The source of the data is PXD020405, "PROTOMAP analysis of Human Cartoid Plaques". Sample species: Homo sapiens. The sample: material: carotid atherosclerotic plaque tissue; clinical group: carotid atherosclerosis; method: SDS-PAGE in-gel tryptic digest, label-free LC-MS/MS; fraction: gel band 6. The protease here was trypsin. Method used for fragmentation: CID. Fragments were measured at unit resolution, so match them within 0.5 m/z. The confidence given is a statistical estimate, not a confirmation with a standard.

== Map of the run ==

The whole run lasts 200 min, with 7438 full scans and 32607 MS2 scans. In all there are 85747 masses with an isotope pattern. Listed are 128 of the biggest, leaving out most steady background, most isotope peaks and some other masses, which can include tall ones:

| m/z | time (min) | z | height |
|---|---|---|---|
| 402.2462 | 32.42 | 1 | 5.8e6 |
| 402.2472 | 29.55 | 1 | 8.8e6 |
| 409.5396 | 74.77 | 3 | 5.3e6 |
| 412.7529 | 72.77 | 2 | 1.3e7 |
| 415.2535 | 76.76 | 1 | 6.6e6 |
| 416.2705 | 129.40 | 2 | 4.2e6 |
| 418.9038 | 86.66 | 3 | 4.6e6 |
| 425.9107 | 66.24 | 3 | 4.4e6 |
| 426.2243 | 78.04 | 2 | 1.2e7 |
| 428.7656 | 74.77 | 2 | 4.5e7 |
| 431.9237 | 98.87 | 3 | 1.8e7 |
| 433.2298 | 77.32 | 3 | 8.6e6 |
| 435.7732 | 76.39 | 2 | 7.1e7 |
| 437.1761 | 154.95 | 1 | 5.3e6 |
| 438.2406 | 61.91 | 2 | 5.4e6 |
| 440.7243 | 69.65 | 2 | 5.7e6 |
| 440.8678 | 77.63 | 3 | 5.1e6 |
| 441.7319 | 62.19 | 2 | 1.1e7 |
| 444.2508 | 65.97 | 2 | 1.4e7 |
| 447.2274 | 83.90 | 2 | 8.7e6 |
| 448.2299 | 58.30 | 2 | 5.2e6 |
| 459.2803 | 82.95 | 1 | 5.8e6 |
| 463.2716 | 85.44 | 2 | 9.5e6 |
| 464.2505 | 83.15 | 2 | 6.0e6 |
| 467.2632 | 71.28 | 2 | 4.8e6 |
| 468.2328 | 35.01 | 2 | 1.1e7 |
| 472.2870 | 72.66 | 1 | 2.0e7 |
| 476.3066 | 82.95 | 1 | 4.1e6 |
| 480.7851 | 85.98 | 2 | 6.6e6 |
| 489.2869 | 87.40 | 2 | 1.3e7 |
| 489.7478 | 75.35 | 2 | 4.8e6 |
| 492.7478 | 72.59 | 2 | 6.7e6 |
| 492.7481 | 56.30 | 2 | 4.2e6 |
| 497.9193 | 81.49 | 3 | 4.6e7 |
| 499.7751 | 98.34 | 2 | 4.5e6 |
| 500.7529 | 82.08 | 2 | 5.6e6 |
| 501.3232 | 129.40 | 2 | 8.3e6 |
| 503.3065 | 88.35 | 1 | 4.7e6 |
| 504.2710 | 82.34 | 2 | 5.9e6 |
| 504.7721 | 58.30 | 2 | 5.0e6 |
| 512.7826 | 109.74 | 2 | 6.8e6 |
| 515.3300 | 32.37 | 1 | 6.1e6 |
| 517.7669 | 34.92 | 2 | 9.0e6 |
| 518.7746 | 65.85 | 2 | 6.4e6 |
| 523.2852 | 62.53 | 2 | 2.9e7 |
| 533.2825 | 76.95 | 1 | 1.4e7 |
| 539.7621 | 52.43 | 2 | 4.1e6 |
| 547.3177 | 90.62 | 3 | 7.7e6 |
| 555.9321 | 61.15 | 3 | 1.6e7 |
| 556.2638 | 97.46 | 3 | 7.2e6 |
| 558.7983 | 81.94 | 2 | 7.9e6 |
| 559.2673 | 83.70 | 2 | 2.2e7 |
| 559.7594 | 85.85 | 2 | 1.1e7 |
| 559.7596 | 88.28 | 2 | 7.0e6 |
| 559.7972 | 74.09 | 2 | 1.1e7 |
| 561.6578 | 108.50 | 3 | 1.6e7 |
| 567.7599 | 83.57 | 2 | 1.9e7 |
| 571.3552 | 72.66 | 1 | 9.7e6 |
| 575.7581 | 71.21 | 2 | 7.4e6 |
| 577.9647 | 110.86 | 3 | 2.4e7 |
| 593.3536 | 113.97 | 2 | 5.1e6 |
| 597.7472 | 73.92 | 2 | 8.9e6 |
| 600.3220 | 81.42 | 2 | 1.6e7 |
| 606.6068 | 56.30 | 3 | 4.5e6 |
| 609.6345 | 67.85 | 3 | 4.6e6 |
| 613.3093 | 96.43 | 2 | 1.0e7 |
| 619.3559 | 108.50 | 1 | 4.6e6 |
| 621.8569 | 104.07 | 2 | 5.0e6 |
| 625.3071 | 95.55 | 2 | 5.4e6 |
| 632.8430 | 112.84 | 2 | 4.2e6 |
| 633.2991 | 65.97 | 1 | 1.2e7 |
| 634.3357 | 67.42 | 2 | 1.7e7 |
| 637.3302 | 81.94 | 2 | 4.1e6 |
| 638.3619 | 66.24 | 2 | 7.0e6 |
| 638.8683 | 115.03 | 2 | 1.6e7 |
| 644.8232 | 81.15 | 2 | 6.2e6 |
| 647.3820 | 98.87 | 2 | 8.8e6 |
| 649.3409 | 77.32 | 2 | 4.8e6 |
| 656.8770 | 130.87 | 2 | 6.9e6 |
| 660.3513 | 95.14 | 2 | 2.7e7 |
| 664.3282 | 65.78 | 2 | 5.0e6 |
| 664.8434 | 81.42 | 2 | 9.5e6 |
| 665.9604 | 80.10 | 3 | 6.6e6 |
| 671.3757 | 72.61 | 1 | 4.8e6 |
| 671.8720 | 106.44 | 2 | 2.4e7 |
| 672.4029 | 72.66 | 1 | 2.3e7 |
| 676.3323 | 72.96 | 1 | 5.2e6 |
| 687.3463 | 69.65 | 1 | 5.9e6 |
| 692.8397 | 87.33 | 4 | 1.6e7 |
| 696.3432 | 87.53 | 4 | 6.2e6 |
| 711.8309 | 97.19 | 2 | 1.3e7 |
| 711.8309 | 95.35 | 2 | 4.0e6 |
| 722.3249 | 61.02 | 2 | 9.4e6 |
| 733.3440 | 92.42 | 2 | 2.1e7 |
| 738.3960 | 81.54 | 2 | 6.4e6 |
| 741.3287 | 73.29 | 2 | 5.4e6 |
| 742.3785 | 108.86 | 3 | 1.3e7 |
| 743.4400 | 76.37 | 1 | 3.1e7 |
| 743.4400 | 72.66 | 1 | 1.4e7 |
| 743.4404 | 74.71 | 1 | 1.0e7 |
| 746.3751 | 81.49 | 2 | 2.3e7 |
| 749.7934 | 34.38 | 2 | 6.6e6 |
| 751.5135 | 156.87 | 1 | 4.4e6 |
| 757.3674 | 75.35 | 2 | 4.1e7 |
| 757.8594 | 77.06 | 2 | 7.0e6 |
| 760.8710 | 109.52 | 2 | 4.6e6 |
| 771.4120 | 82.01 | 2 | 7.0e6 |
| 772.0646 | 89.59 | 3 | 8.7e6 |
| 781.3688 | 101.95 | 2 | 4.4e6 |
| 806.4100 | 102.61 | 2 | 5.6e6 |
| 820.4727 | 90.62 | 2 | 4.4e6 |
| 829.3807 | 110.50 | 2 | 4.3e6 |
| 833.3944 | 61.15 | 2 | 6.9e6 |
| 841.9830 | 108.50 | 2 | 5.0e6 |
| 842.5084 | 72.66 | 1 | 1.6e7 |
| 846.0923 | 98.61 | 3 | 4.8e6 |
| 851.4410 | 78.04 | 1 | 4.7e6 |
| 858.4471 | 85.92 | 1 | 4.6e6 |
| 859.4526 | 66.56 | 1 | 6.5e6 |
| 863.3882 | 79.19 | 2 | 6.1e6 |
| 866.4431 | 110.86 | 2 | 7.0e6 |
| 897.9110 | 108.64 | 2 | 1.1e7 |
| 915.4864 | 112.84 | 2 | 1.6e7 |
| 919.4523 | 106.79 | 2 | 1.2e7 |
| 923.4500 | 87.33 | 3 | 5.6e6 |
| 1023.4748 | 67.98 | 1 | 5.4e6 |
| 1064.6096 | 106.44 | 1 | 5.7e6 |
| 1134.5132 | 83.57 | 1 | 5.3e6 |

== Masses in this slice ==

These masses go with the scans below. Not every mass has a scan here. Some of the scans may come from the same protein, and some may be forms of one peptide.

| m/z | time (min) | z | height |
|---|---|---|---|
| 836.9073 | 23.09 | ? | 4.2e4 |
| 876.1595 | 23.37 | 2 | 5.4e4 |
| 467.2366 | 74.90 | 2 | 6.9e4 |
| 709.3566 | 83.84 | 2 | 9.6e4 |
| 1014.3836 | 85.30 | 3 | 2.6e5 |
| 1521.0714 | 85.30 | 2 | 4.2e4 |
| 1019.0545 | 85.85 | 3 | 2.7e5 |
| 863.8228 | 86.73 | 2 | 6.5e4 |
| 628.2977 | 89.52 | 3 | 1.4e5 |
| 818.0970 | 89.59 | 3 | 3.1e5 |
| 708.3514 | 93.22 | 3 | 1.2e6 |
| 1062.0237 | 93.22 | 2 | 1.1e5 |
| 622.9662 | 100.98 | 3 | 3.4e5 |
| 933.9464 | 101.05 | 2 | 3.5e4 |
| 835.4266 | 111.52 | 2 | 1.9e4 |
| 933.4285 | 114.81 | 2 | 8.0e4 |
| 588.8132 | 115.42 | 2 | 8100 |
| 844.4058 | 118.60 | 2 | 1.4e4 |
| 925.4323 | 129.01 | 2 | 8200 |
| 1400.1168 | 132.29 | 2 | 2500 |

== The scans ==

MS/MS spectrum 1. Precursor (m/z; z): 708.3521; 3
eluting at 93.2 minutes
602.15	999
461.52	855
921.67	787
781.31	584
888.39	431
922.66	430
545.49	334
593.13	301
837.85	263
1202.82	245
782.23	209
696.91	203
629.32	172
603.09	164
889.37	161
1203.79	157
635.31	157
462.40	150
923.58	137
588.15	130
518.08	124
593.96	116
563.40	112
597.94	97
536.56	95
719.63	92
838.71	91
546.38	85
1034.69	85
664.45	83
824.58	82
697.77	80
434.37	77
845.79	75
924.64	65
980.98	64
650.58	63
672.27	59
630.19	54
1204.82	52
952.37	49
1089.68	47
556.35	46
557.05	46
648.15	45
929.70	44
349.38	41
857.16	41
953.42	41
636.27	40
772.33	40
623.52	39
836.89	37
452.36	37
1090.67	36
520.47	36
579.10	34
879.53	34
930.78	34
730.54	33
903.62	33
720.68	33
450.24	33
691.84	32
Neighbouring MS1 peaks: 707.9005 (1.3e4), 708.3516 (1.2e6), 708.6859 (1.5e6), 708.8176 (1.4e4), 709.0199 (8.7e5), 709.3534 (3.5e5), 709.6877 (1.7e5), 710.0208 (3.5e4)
Sequence: YGQTIRPIC[Carbamidomethyl]LPC[Carbamidomethyl]TEGTTR
Confidence: secure, 99%
Also possible: none in contention
Protein: Complement factor B (CFB, P00751)
Explained peaks: 349.38 b3; 434.37 y4; 450.24 b4; 461.52 y8^2+; 518.08 y9^2+; 536.56 b9-H2O^2+; 545.49 b9^2+; 563.40 y5 or b5; 593.13 b10-H2O^2+; 597.94 y10^2+; 602.15 b10^2+; 635.31 y16^3+; 650.58 b11^2+; 664.45 y6; 719.63 b6; 720.68 b6 M+1; 730.54 b12^2+; 781.31 y13^2+ or b13^2+; 824.58 y7; 837.85 y14^2+; 845.79 b14^2+; 888.39 y15^2+; 903.62 y8-H2O; 921.67 y8; 922.66 y8 M+1; 929.70 b8; 930.78 b8 M+1; 952.37 y16^2+; 1034.69 y9; 1089.68 b9; 1090.67 b9 M+1; 1202.82 b10; 1203.79 b10 M+1

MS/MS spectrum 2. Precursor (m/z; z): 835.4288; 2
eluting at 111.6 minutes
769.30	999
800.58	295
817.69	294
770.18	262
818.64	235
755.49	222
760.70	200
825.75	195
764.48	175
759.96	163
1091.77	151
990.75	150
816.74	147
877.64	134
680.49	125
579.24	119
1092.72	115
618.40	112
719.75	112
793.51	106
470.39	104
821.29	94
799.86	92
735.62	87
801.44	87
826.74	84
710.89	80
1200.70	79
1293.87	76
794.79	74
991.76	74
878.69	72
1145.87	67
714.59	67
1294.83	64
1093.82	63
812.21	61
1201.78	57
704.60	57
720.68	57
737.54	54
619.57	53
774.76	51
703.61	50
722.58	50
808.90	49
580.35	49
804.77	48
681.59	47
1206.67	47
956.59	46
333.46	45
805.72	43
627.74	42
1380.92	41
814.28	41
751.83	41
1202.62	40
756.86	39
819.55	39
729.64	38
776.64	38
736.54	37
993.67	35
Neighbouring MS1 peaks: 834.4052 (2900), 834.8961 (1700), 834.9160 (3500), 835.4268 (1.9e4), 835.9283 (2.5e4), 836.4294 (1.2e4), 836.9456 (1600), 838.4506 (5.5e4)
Sequence: TVIRPFYLTN[Deamidated]SSGVD
Confidence: secure, 98%
Also possible: none in contention
Protein: Galectin-3-binding protein (LGALS3BP, Q08380)
Explained peaks: 470.39 b4; 579.24 y6; 580.35 y6 M+1; 680.49 y7; 681.59 y7 M+1; 714.59 b6; 719.75 b13^2+; 735.62 y13^2+; 769.30 b14^2+; 793.51 y8; 877.64 b7; 878.69 b7 M+1; 956.59 y9; 990.75 b8; 991.76 b8 M+1; 1091.77 b9; 1092.72 b9 M+1; 1200.70 y11; 1201.78 y11 M+1; 1206.67 b10; 1293.87 b11; 1294.83 b11 M+1; 1380.92 b12

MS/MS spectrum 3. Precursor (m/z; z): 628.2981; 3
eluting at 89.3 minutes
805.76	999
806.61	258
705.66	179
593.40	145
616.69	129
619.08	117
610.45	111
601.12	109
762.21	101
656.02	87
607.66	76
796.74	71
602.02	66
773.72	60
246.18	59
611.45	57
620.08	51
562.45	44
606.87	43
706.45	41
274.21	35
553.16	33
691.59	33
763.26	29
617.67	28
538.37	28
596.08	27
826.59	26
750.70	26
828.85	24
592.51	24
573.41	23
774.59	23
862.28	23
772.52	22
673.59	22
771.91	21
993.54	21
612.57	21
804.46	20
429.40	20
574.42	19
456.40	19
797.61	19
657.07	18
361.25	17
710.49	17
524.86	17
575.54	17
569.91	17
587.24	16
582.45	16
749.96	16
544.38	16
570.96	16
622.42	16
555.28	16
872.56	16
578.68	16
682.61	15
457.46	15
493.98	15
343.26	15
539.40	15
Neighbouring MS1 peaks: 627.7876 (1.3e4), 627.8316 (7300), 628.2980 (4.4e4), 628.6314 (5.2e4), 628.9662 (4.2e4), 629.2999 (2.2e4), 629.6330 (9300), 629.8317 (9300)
Sequence: C[Carbamidomethyl]LSLVM[Oxidation]DDEIESEAKK
Confidence: secure, 99%
Also possible: none in contention
Protein: Nexilin (NEXN, Q0ZGT2)
Explained peaks: 246.18 a2; 274.21 b2; 562.45 y5; 573.41 b5; 656.02 y11^2+; 691.59 y6; 705.66 y12^2+; 762.21 y13^2+; 804.46 y7; 805.76 y14^2+; 862.28 y15^2+

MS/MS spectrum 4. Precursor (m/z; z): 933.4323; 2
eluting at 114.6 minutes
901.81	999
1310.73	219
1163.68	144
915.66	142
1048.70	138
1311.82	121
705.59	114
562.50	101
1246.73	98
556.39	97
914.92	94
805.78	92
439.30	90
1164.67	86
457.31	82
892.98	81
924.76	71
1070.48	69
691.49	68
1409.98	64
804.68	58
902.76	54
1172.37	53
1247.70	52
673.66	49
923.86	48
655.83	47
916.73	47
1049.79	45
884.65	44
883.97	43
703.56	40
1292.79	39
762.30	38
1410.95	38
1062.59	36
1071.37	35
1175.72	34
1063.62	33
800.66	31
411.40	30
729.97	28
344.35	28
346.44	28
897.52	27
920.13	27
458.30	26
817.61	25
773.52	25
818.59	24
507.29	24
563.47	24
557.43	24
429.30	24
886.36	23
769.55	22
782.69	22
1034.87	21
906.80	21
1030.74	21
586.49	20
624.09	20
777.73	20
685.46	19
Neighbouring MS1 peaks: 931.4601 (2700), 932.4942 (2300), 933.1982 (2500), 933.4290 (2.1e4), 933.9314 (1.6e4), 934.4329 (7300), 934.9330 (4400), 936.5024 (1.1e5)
Relative to scan 3, the neutral mass is about 17.02 Da lighter. Recurring here: that scan's y5, y6, y7, y12^2+ and y14^2+. Shifted by that mass: scan 3's b5 to 556.39.
Sequence: C[Pyro-carbamidomethyl]LSLVM[Oxidation]DDEIESEAKK
Confidence: favoured, 75%
Also possible: none of these, outside chance, 25%
Protein: Nexilin (NEXN, Q0ZGT2), if the peptide is right
Explained peaks: 344.35 b3; 346.44 y3; 429.30 a4; 439.30 b4-H2O; 457.31 b4; 556.39 b5; 557.43 b5 M+1; 562.50 y5; 563.47 y5 M+1; 685.46 b6-H2O; 691.49 y6; 703.56 b6; 705.59 y12^2+; 804.68 y7; 805.78 y14^2+; 915.66 y8-H2O; 916.73 y8-H2O M+1; 1048.70 y9; 1049.79 y9 M+1; 1062.59 b9; 1163.68 y10; 1164.67 y10 M+1; 1175.72 b10; 1292.79 y11-H2O; 1310.73 y11; 1311.82 y11 M+1

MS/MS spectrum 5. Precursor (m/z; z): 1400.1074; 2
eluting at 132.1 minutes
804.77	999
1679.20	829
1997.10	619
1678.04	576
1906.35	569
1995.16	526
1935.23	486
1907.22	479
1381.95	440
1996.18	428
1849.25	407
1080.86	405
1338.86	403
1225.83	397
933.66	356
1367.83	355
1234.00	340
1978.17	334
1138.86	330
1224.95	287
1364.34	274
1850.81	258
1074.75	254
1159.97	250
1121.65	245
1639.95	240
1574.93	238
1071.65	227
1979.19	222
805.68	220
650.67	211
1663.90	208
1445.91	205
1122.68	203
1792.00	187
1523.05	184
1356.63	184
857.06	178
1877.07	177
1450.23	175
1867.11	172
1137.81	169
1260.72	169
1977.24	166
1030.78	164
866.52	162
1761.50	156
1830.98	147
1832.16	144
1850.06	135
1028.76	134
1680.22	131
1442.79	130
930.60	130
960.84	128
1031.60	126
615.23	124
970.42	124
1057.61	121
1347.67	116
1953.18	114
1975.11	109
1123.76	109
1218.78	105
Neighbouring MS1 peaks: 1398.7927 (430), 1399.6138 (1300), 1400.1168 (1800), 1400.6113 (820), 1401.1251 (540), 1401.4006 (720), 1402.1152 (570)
Sequence: NMN[Deamidated]C[Carbamidomethyl]IEMGGNPLENSGFEPGAFDGLK
Confidence: outside chance, 35%
Also possible: N[Deamidated]MNC[Carbamidomethyl]IEMGGNPLENSGFEPGAFDGLK, outside chance, 25%; NMNC[Carbamidomethyl]IEMGGN[Deamidated]PLENSGFEPGAFDGLK, outside chance, 15%; NMNC[Carbamidomethyl]IEMGGNPLENSGFEPGAFDGLK isolated at M+1, outside chance, 5%; none of these, outside chance, 20%
Protein: Biglycan (BGN, P21810), if the peptide is right
Explained peaks under the best match: 650.67 y6; 804.77 y8; 805.68 y8 M+1; 866.52 a7; 933.66 y9 or b8-H2O; 1080.86 y10; 1137.81 y11; 1224.95 y12; 1338.86 y13; 1678.04 y16; 1792.00 y17; 1849.25 y18; 1867.11 b17; 1906.35 y19; 1907.22 y19 M+1; 1978.17 b18-H2O; 1979.19 b18-H2O M+1

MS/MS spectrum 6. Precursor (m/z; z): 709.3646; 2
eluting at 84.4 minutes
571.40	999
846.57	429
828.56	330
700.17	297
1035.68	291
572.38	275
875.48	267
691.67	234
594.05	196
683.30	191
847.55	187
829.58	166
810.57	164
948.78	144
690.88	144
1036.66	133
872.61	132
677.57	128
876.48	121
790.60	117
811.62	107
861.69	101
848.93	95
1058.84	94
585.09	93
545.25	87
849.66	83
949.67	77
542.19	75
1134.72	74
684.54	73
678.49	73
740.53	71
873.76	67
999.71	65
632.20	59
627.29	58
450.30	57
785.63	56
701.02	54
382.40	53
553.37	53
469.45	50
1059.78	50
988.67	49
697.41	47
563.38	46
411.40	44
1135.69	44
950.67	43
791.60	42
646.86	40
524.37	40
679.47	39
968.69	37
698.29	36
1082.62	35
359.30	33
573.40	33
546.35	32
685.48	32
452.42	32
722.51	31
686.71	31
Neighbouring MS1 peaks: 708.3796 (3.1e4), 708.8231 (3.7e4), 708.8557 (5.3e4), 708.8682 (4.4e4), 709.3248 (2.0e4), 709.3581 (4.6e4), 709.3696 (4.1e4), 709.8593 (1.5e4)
Sequence: GPQVSSALN[Deamidated]LDTSK
Confidence: uncertain, 60%
Also possible: GPQVSSALNLDTSK isolated at M+1, outside chance, 25%
Deamidation and a 13C precursor both add about 1 Da.
Protein: Neuroblast differentiation-associated protein AHNAK (AHNAK, Q09666)
Explained peaks under the best match: 382.40 b4; 450.30 y4; 545.25 y5-H2O; 563.38 y5; 627.29 b7; 700.17 parent-H2O^2+; 722.51 b8-H2O; 740.53 b8; 968.69 b10

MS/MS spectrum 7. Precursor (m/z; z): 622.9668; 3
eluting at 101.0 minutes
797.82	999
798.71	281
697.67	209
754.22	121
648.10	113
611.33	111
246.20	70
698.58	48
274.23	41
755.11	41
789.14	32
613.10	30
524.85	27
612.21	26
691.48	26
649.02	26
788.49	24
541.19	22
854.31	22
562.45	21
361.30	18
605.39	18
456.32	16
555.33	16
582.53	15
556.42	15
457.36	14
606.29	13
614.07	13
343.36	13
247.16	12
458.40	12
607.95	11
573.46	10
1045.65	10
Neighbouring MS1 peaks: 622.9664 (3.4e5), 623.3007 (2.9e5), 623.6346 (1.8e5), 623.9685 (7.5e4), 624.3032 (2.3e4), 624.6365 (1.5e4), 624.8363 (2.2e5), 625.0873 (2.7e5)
Compared with scan 3, the neutral mass is about 15.99 Da lighter. Recurring here: that scan's b2, y5 and y6. Moved by the same mass, divided by the ion's charge: scan 3's y11^2+ to 648.10, y12^2+ to 697.67, y13^2+ to 754.22, y14^2+ to 797.82, y15^2+ to 854.31.
Sequence: C[Carbamidomethyl]LSLVMDDEIESEAKK
Confidence: secure, 99%
Also possible: none in contention
Protein: Nexilin (NEXN, Q0ZGT2)
Explained peaks: 246.20 a2; 274.23 b2; 524.85 y9^2+; 562.45 y5; 648.10 y11^2+; 691.48 y6; 697.67 y12^2+; 754.22 y13^2+; 797.82 y14^2+; 854.31 y15^2+

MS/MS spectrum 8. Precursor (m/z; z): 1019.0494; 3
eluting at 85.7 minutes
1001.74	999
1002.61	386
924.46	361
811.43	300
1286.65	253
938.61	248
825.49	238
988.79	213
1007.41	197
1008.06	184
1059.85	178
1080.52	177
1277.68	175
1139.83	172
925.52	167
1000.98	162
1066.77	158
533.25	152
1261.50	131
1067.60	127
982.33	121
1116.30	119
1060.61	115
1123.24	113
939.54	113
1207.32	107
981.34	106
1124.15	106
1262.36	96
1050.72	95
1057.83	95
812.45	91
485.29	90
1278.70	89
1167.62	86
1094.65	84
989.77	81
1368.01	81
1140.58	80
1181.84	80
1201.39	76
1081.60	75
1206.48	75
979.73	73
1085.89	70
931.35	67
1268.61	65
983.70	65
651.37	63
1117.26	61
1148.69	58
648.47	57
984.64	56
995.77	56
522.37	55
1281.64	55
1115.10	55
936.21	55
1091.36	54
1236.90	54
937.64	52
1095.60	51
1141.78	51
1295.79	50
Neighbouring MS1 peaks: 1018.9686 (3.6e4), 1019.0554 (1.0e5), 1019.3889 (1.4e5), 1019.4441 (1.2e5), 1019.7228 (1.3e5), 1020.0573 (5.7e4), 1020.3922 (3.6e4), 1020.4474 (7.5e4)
Sequence: VNDGVC[Carbamidomethyl]DC[Carbamidomethyl]C[Carbamidomethyl]DGTDEYNSGVIC[Propionamide]ENTC[Carbamidomethyl]K
Confidence: uncertain, 40%
Also possible: none of these, uncertain, 60%
Protein: Glucosidase 2 subunit beta (PRKCSH, P14314), if the peptide is right
Explained peaks: 485.29 b5; 522.37 y4; 648.47 y11^2+; 651.37 y5; 825.49 y6; 931.35 y16^2+; 938.61 y7; 939.54 y7 M+1; 981.34 b17^2+; 988.79 y17^2+; 1000.98 b18-H2O^2+; 1050.72 b19-H2O^2+; 1059.85 b19^2+ or y18-H2O^2+; 1080.52 b9; 1081.60 b9 M+1; 1094.65 y9; 1095.60 y9 M+1; 1116.30 b20^2+; 1148.69 y19^2+; 1181.84 y10; 1295.79 y11

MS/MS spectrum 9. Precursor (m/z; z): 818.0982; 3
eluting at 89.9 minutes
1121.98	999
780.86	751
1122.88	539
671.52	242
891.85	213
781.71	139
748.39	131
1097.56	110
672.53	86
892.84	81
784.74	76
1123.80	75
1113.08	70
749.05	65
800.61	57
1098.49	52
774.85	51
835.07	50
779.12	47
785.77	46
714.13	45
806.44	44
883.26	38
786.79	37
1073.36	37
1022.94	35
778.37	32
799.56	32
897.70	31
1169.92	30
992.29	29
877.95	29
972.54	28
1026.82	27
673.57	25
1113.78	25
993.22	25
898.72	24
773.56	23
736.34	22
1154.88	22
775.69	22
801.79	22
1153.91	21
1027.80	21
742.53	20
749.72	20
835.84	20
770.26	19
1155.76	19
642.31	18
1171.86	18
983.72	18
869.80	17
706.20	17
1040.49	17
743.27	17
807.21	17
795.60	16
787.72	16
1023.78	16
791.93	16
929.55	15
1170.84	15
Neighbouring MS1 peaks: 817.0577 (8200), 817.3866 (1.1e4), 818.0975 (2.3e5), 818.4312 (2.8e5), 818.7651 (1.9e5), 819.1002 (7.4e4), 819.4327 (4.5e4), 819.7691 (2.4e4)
Sequence: not identified

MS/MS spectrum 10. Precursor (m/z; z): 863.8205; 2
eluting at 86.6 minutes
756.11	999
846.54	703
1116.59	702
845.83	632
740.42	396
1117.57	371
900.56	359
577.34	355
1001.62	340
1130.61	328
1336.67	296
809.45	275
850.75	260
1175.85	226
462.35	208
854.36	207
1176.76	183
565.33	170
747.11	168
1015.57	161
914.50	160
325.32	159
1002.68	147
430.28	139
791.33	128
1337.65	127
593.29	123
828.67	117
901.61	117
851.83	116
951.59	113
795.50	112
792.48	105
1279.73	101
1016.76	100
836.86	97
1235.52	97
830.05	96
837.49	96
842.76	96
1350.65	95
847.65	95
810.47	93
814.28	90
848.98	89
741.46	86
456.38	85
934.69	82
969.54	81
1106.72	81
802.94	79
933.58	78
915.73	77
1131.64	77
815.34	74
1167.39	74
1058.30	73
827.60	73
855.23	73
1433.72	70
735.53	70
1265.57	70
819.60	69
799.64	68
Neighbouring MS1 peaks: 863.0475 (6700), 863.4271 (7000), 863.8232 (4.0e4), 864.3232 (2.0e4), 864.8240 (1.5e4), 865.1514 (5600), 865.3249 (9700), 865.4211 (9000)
Sequence: E[Methyl]SC[Carbamidomethyl]GYDTC[Carbamidomethyl]YDWEK
Confidence: favoured, 80%
Also possible: none of these, outside chance, 20%
Protein: Complement component C6 (C6, P13671), if the peptide is right
Explained peaks: 430.28 b4-H2O; 462.35 y3; 577.34 y4; 593.29 b5-H2O; 740.42 y5; 741.46 y5 M+1; 809.45 b7-H2O; 810.47 b7-H2O M+1; 827.60 b7; 900.56 y6; 901.61 y6 M+1; 969.54 b8-H2O; 1001.62 y7; 1002.68 y7 M+1; 1116.59 y8; 1117.57 y8 M+1; 1265.57 b10; 1279.73 y9; 1336.67 y10; 1337.65 y10 M+1; 1433.72 b11-H2O

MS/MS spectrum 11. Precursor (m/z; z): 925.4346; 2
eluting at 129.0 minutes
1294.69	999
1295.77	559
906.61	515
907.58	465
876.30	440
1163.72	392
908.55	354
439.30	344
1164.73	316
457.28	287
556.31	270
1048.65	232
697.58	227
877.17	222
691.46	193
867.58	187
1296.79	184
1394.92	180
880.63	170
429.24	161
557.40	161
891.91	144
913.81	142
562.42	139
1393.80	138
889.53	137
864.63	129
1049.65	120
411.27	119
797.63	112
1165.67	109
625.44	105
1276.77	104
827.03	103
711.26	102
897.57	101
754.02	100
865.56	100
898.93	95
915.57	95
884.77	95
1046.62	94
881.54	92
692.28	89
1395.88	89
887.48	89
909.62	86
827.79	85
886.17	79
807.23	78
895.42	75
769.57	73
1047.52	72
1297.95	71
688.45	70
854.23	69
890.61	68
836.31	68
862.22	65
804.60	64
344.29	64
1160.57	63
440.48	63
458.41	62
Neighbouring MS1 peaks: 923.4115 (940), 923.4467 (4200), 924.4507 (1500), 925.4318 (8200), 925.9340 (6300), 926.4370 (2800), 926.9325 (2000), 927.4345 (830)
Compared with scan 7, this peptide measures about 17.02 Da lighter. Shared peaks include scan 7's y5, y6, y12^2+, y13^2+, y14^2+ and y15^2+.
Sequence: C[Pyro-carbamidomethyl]LSLVMDDEIESEAKK
Confidence: probable, 90%
Also possible: none in contention
Protein: Nexilin (NEXN, Q0ZGT2)
Explained peaks: 344.29 b3; 429.24 a4; 439.30 b4-H2O; 440.48 b4-H2O M+1; 457.28 b4; 556.31 b5; 562.42 y5; 688.45 y12-H2O^2+; 691.46 y6; 692.28 y6 M+1; 697.58 y12^2+; 754.02 y13^2+; 797.63 y14^2+; 804.60 y7; 854.23 y15^2+; 915.57 y8-H2O; 1046.62 b9; 1047.52 b9 M+1; 1048.65 y9; 1049.65 y9 M+1; 1163.72 y10; 1164.73 y10 M+1; 1294.69 y11; 1295.77 y11 M+1; 1393.80 y12

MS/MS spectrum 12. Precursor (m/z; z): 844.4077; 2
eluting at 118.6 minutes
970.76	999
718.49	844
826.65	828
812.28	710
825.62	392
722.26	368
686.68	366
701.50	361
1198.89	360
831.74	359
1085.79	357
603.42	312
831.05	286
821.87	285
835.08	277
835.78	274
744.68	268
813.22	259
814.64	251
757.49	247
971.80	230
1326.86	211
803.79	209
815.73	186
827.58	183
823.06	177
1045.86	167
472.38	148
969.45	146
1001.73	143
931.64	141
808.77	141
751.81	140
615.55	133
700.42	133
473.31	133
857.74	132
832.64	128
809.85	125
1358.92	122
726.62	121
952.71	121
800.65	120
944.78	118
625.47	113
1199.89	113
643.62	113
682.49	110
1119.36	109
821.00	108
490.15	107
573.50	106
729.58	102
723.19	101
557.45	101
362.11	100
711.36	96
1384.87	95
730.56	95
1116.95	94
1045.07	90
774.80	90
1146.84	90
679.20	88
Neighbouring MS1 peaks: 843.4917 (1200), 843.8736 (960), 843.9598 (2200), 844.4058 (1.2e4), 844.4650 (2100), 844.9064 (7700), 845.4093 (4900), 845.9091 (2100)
Sequence: EISPDTTLLDLQNND
Confidence: secure, 99%
Also possible: none in contention
Protein: Biglycan (BGN, P21810)
Explained peaks: 362.11 y3; 472.38 y4-H2O; 603.42 y5; 615.55 a6; 625.47 b6-H2O; 643.62 b6; 700.42 y6-H2O; 701.50 y6-NH3; 718.49 y6; 726.62 b7-H2O; 744.68 b7; 831.74 y7; 832.64 y7 M+1; 835.78 parent-H2O^2+; 857.74 b8; 944.78 y8; 952.71 b9-H2O; 970.76 b9; 971.80 b9 M+1; 1045.86 y9; 1085.79 b10; 1146.84 y10; 1198.89 b11; 1199.89 b11 M+1; 1326.86 b12; 1358.92 y12

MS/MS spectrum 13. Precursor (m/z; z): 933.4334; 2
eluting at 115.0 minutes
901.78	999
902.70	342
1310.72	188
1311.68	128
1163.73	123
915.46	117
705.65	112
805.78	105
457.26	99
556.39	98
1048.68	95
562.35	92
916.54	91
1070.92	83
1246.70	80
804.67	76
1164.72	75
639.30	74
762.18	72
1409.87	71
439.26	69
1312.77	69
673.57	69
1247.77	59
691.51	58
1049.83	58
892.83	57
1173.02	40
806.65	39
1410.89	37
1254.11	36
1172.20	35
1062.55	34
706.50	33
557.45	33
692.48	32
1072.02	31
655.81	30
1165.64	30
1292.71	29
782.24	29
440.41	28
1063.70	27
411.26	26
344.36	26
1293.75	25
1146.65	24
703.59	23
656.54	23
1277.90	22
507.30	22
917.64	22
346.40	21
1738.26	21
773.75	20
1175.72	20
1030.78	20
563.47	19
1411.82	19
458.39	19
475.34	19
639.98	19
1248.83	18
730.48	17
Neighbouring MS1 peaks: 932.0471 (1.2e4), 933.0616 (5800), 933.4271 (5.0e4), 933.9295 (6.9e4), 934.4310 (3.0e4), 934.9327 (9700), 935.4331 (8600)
Compared with scan 11, this peptide measures about 16.00 Da heavier. Shared peaks include scan 11's b3, b4, b5, y5, y6, y7, y9 and y10. Moved by the same mass, divided by the ion's charge: that scan's b9 to 1062.55, y11 to 1310.72, y12 to 1409.87, y12^2+ to 705.65, y13^2+ to 762.18.
Sequence: C[Pyro-carbamidomethyl]LSLVM[Oxidation]DDEIESEAKK
Confidence: favoured, 75%
Also possible: none of these, outside chance, 25%
Protein: Nexilin (NEXN, Q0ZGT2), if the peptide is right
Explained peaks: 344.36 b3; 346.40 y3; 439.26 b4-H2O; 440.41 b4-H2O M+1; 457.26 b4; 475.34 y4; 556.39 b5; 557.45 b5 M+1; 562.35 y5; 563.47 y5 M+1; 673.57 y6-H2O; 691.51 y6; 692.48 y6 M+1; 703.59 b6; 705.65 y12^2+; 762.18 y13^2+; 804.67 y7; 805.78 y14^2+; 915.46 b8-H2O; 1030.78 y9-H2O; 1048.68 y9; 1049.83 y9 M+1; 1062.55 b9; 1063.70 b9 M+1; 1146.65 y10-NH3; 1163.73 y10; 1164.72 y10 M+1; 1175.72 b10; 1292.71 y11-H2O; 1310.72 y11; 1311.68 y11 M+1; 1409.87 y12; 1410.89 y12 M+1

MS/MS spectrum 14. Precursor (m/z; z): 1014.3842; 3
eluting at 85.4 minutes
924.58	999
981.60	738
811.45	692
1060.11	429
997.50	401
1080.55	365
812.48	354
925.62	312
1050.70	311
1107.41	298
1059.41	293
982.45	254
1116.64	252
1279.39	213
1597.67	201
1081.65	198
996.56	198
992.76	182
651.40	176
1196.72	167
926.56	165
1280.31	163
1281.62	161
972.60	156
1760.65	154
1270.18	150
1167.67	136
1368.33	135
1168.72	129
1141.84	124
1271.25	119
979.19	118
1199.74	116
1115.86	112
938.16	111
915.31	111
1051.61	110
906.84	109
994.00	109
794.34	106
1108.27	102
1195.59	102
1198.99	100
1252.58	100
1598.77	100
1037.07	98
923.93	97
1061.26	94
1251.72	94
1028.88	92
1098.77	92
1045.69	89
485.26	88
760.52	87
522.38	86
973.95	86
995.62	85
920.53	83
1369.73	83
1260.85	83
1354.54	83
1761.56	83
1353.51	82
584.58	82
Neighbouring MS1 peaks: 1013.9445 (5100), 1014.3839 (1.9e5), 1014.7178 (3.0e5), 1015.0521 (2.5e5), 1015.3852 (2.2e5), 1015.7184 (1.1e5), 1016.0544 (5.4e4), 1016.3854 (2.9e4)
Sequence: VNDGVC[Carbamidomethyl]DC[Carbamidomethyl]C[Carbamidomethyl]DGTDEYNSGVIC[Carbamidomethyl]ENTC[Carbamidomethyl]K
Confidence: secure, 99%
Also possible: none in contention
Protein: Glucosidase 2 subunit beta (PRKCSH, P14314)
Explained peaks: 485.26 b5; 522.38 y4; 584.58 y10^2+; 651.40 y5; 760.52 b7; 794.34 y6-NH3; 811.45 y6; 812.48 y6 M+1; 920.53 b8; 923.93 y16^2+; 924.58 y7; 925.62 y7 M+1; 938.16 b16^2+; 972.60 b17-H2O^2+ or y17-H2O^2+; 981.60 b17^2+ or y17^2+; 1050.70 b19-H2O^2+; 1059.41 b19^2+; 1080.55 y9 or b9; 1141.84 y19^2+; 1167.67 y10; 1195.59 b10; 1198.99 y20^2+; 1251.72 b22-H2O^2+; 1252.58 b11; 1260.85 b22^2+; 1270.18 y21-H2O^2+; 1279.39 y21^2+; 1281.62 y11; 1353.51 b12; 1354.54 b12 M+1; 1368.33 b24^2+; 1597.67 b14; 1598.77 b14 M+1; 1760.65 b15; 1761.56 b15 M+1

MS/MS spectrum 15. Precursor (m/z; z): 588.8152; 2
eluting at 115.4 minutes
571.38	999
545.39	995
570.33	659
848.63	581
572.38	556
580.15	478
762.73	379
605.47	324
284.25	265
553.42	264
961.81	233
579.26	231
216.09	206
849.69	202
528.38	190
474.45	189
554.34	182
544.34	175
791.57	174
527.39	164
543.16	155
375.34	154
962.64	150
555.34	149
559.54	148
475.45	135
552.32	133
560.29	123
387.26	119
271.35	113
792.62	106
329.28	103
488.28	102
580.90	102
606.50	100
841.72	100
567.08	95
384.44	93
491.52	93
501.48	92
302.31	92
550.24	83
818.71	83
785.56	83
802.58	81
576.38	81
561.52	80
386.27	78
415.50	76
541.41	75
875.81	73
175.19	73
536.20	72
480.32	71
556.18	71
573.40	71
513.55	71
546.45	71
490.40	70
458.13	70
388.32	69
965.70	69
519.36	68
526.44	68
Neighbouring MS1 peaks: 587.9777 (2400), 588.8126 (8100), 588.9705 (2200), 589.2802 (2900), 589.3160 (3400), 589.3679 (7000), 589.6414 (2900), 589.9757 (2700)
Sequence: TNIGWMVSLR
Confidence: secure, 99%
Also possible: none in contention
Protein: Hepatocyte growth factor (HGF, P14210)
Explained peaks: 175.19 y1; 216.09 b2; 329.28 b3; 375.34 y3; 386.27 b4; 474.45 y4; 580.15 parent-H2O^2+; 605.47 y5; 606.50 y5 M+1; 785.56 b7-NH3; 791.57 y6; 792.62 y6 M+1; 802.58 b7; 848.63 y7; 849.69 y7 M+1

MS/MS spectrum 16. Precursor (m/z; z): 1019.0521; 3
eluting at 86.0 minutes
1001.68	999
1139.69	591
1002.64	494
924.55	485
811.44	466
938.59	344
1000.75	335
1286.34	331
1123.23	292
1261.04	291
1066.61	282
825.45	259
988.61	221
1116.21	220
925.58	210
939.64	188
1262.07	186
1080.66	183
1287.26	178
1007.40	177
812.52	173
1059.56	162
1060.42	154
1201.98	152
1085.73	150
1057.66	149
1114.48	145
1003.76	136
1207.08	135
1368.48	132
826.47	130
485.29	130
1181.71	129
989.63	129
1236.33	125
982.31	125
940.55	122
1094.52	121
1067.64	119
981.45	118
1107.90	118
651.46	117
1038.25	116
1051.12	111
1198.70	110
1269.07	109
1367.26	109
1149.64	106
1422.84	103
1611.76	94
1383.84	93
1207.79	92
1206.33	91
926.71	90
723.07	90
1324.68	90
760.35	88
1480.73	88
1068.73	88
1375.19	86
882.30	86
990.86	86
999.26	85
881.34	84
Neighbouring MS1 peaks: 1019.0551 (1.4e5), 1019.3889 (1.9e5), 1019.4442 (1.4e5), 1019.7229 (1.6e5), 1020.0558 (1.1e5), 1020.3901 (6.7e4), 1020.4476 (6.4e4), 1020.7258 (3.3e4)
Sequence: no reliable match

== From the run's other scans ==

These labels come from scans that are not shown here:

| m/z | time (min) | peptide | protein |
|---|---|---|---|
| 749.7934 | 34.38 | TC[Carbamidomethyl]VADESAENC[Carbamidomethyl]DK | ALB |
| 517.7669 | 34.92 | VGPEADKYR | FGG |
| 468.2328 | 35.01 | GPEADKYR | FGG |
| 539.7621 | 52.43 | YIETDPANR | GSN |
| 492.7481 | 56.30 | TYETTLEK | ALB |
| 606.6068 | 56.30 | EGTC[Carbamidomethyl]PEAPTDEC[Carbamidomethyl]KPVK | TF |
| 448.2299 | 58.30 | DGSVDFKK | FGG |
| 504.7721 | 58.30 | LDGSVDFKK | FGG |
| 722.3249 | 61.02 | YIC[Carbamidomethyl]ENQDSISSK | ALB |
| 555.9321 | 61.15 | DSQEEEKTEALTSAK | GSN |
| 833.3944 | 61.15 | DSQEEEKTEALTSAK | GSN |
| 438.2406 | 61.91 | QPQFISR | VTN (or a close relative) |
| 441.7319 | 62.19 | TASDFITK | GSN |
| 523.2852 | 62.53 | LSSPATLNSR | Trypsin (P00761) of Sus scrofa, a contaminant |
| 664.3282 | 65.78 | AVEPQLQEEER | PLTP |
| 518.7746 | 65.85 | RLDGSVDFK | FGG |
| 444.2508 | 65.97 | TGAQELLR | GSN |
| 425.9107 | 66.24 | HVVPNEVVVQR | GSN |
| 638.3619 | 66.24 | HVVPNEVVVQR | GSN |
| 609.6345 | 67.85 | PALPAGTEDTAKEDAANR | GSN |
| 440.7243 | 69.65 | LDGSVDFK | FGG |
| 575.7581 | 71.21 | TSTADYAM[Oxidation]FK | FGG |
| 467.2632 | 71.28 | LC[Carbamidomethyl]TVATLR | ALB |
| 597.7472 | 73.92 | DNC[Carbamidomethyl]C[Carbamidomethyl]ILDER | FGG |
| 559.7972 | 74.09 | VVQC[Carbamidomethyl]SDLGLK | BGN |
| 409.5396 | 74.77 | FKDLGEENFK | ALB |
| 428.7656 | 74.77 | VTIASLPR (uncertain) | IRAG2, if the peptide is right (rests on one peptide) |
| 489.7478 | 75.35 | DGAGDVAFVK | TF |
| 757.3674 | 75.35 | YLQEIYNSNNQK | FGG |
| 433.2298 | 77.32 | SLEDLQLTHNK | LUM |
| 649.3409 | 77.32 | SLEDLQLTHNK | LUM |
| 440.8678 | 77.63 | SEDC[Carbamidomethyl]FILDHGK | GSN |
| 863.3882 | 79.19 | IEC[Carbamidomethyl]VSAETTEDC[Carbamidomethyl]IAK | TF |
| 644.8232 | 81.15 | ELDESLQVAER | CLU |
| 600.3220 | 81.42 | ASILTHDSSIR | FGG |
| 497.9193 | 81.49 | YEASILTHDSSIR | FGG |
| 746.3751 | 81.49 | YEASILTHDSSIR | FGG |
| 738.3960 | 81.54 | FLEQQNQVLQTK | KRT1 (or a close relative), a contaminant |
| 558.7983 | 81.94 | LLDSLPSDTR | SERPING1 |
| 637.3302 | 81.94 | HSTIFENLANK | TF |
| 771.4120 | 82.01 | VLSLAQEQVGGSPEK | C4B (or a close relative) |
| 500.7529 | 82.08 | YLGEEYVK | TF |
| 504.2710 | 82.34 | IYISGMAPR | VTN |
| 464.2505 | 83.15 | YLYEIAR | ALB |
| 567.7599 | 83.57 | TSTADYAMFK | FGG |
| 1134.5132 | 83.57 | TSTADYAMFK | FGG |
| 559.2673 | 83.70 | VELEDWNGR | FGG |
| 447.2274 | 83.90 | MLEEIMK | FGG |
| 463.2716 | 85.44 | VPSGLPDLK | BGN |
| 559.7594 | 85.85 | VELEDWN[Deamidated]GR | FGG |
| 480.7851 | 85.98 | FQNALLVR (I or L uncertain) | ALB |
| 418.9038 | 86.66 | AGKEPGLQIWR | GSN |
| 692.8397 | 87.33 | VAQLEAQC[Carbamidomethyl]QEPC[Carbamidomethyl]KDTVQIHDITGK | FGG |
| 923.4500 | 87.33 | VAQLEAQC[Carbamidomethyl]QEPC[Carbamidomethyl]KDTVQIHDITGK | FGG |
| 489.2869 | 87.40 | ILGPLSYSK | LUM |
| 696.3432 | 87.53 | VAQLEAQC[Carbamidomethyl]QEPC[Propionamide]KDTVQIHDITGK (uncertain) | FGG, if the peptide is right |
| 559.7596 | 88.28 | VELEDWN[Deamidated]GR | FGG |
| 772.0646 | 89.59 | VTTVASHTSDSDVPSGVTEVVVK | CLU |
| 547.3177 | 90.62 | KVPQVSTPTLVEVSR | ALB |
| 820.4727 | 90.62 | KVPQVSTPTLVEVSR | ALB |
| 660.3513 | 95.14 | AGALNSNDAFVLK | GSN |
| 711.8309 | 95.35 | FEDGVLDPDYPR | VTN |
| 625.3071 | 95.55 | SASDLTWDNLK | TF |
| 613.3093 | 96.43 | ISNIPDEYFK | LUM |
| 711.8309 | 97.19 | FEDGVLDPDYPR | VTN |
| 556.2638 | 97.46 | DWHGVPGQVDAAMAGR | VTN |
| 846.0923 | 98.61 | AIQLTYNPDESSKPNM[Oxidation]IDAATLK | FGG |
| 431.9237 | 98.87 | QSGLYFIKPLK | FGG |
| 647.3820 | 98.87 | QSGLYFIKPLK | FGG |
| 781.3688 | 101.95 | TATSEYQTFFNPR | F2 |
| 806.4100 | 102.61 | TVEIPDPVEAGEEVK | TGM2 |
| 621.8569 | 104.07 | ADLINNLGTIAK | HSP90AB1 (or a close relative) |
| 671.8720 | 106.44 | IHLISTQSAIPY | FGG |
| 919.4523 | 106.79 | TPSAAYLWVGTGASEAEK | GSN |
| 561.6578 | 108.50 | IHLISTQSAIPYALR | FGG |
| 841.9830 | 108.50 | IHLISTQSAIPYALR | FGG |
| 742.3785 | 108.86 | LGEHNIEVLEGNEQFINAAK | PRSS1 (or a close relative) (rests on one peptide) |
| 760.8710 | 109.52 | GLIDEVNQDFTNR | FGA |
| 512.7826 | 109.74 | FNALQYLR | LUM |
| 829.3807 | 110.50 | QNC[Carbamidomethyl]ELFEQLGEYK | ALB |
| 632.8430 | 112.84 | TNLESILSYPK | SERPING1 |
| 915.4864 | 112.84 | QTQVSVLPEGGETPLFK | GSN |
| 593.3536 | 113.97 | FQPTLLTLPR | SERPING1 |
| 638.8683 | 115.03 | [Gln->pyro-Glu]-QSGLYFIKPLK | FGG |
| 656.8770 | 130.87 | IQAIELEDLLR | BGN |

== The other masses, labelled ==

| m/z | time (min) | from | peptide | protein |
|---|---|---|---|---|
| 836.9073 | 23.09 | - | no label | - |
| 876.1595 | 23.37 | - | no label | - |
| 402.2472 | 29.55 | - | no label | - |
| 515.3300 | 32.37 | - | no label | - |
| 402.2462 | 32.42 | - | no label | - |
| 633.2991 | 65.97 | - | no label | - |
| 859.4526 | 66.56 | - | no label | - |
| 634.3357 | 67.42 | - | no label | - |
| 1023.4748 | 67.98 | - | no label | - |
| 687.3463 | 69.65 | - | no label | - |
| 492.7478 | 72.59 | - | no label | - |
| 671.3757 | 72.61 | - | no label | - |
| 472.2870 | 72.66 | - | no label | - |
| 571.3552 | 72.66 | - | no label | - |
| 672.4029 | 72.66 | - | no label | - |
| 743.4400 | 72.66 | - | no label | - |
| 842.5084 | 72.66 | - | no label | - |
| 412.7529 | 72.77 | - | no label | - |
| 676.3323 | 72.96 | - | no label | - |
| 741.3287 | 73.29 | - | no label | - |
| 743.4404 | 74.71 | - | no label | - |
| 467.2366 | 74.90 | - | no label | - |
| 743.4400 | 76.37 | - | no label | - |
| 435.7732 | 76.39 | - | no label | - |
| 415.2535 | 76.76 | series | probably a PEG-type polymer or detergent, one of a series with steps of C2H4O | - |
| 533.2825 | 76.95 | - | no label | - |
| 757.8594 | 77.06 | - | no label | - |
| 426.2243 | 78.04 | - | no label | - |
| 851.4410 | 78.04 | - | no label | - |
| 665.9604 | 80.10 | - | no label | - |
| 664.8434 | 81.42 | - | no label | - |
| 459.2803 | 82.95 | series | probably a PEG-type polymer or detergent, one of a series with steps of C2H4O | - |
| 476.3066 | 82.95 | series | probably a PEG-type polymer or detergent, one of a series with steps of C2H4O | - |
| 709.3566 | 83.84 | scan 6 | GPQVSSALN[Deamidated]LDTSK (uncertain) | AHNAK |
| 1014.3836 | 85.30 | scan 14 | VNDGVC[Carbamidomethyl]DC[Carbamidomethyl]C[Carbamidomethyl]DGTDEYNSGVIC[Carbamidomethyl]ENTC[Carbamidomethyl]K | PRKCSH |
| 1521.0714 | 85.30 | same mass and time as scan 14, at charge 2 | VNDGVC[Carbamidomethyl]DC[Carbamidomethyl]C[Carbamidomethyl]DGTDEYNSGVIC[Carbamidomethyl]ENTC[Carbamidomethyl]K | PRKCSH |
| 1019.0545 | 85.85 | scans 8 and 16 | VNDGVC[Carbamidomethyl]DC[Carbamidomethyl]C[Carbamidomethyl]DGTDEYNSGVIC[Propionamide]ENTC[Carbamidomethyl]K (only a guess) | PRKCSH, if the peptide is right |
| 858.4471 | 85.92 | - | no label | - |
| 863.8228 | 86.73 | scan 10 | E[Methyl]SC[Carbamidomethyl]GYDTC[Carbamidomethyl]YDWEK (uncertain) | C6, if the peptide is right |
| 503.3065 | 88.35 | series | probably a PEG-type polymer or detergent, one of a series with steps of C2H4O | - |
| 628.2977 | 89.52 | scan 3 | C[Carbamidomethyl]LSLVM[Oxidation]DDEIESEAKK | NEXN |
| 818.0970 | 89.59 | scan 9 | no label | - |
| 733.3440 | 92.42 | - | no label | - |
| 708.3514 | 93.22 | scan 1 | YGQTIRPIC[Carbamidomethyl]LPC[Carbamidomethyl]TEGTTR | CFB |
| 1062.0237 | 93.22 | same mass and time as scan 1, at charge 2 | YGQTIRPIC[Carbamidomethyl]LPC[Carbamidomethyl]TEGTTR | CFB |
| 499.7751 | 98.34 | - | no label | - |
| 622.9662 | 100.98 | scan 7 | C[Carbamidomethyl]LSLVMDDEIESEAKK | NEXN |
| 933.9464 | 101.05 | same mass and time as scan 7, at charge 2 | C[Carbamidomethyl]LSLVMDDEIESEAKK | NEXN |
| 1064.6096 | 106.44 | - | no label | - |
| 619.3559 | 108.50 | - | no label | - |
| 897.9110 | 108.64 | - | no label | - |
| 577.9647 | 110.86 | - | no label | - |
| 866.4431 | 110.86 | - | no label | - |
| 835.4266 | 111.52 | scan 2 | TVIRPFYLTN[Deamidated]SSGVD | LGALS3BP |
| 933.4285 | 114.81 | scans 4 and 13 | C[Pyro-carbamidomethyl]LSLVM[Oxidation]DDEIESEAKK (uncertain) | NEXN, if the peptide is right |
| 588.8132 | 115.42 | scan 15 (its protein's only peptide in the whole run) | TNIGWMVSLR | HGF (rests on one peptide) |
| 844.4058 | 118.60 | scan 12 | EISPDTTLLDLQNND | BGN |
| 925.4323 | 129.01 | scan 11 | C[Pyro-carbamidomethyl]LSLVMDDEIESEAKK | NEXN |
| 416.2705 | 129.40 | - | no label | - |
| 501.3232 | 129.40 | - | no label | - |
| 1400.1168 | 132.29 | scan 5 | NMN[Deamidated]C[Carbamidomethyl]IEMGGNPLENSGFEPGAFDGLK (only a guess) | BGN, if the peptide is right |
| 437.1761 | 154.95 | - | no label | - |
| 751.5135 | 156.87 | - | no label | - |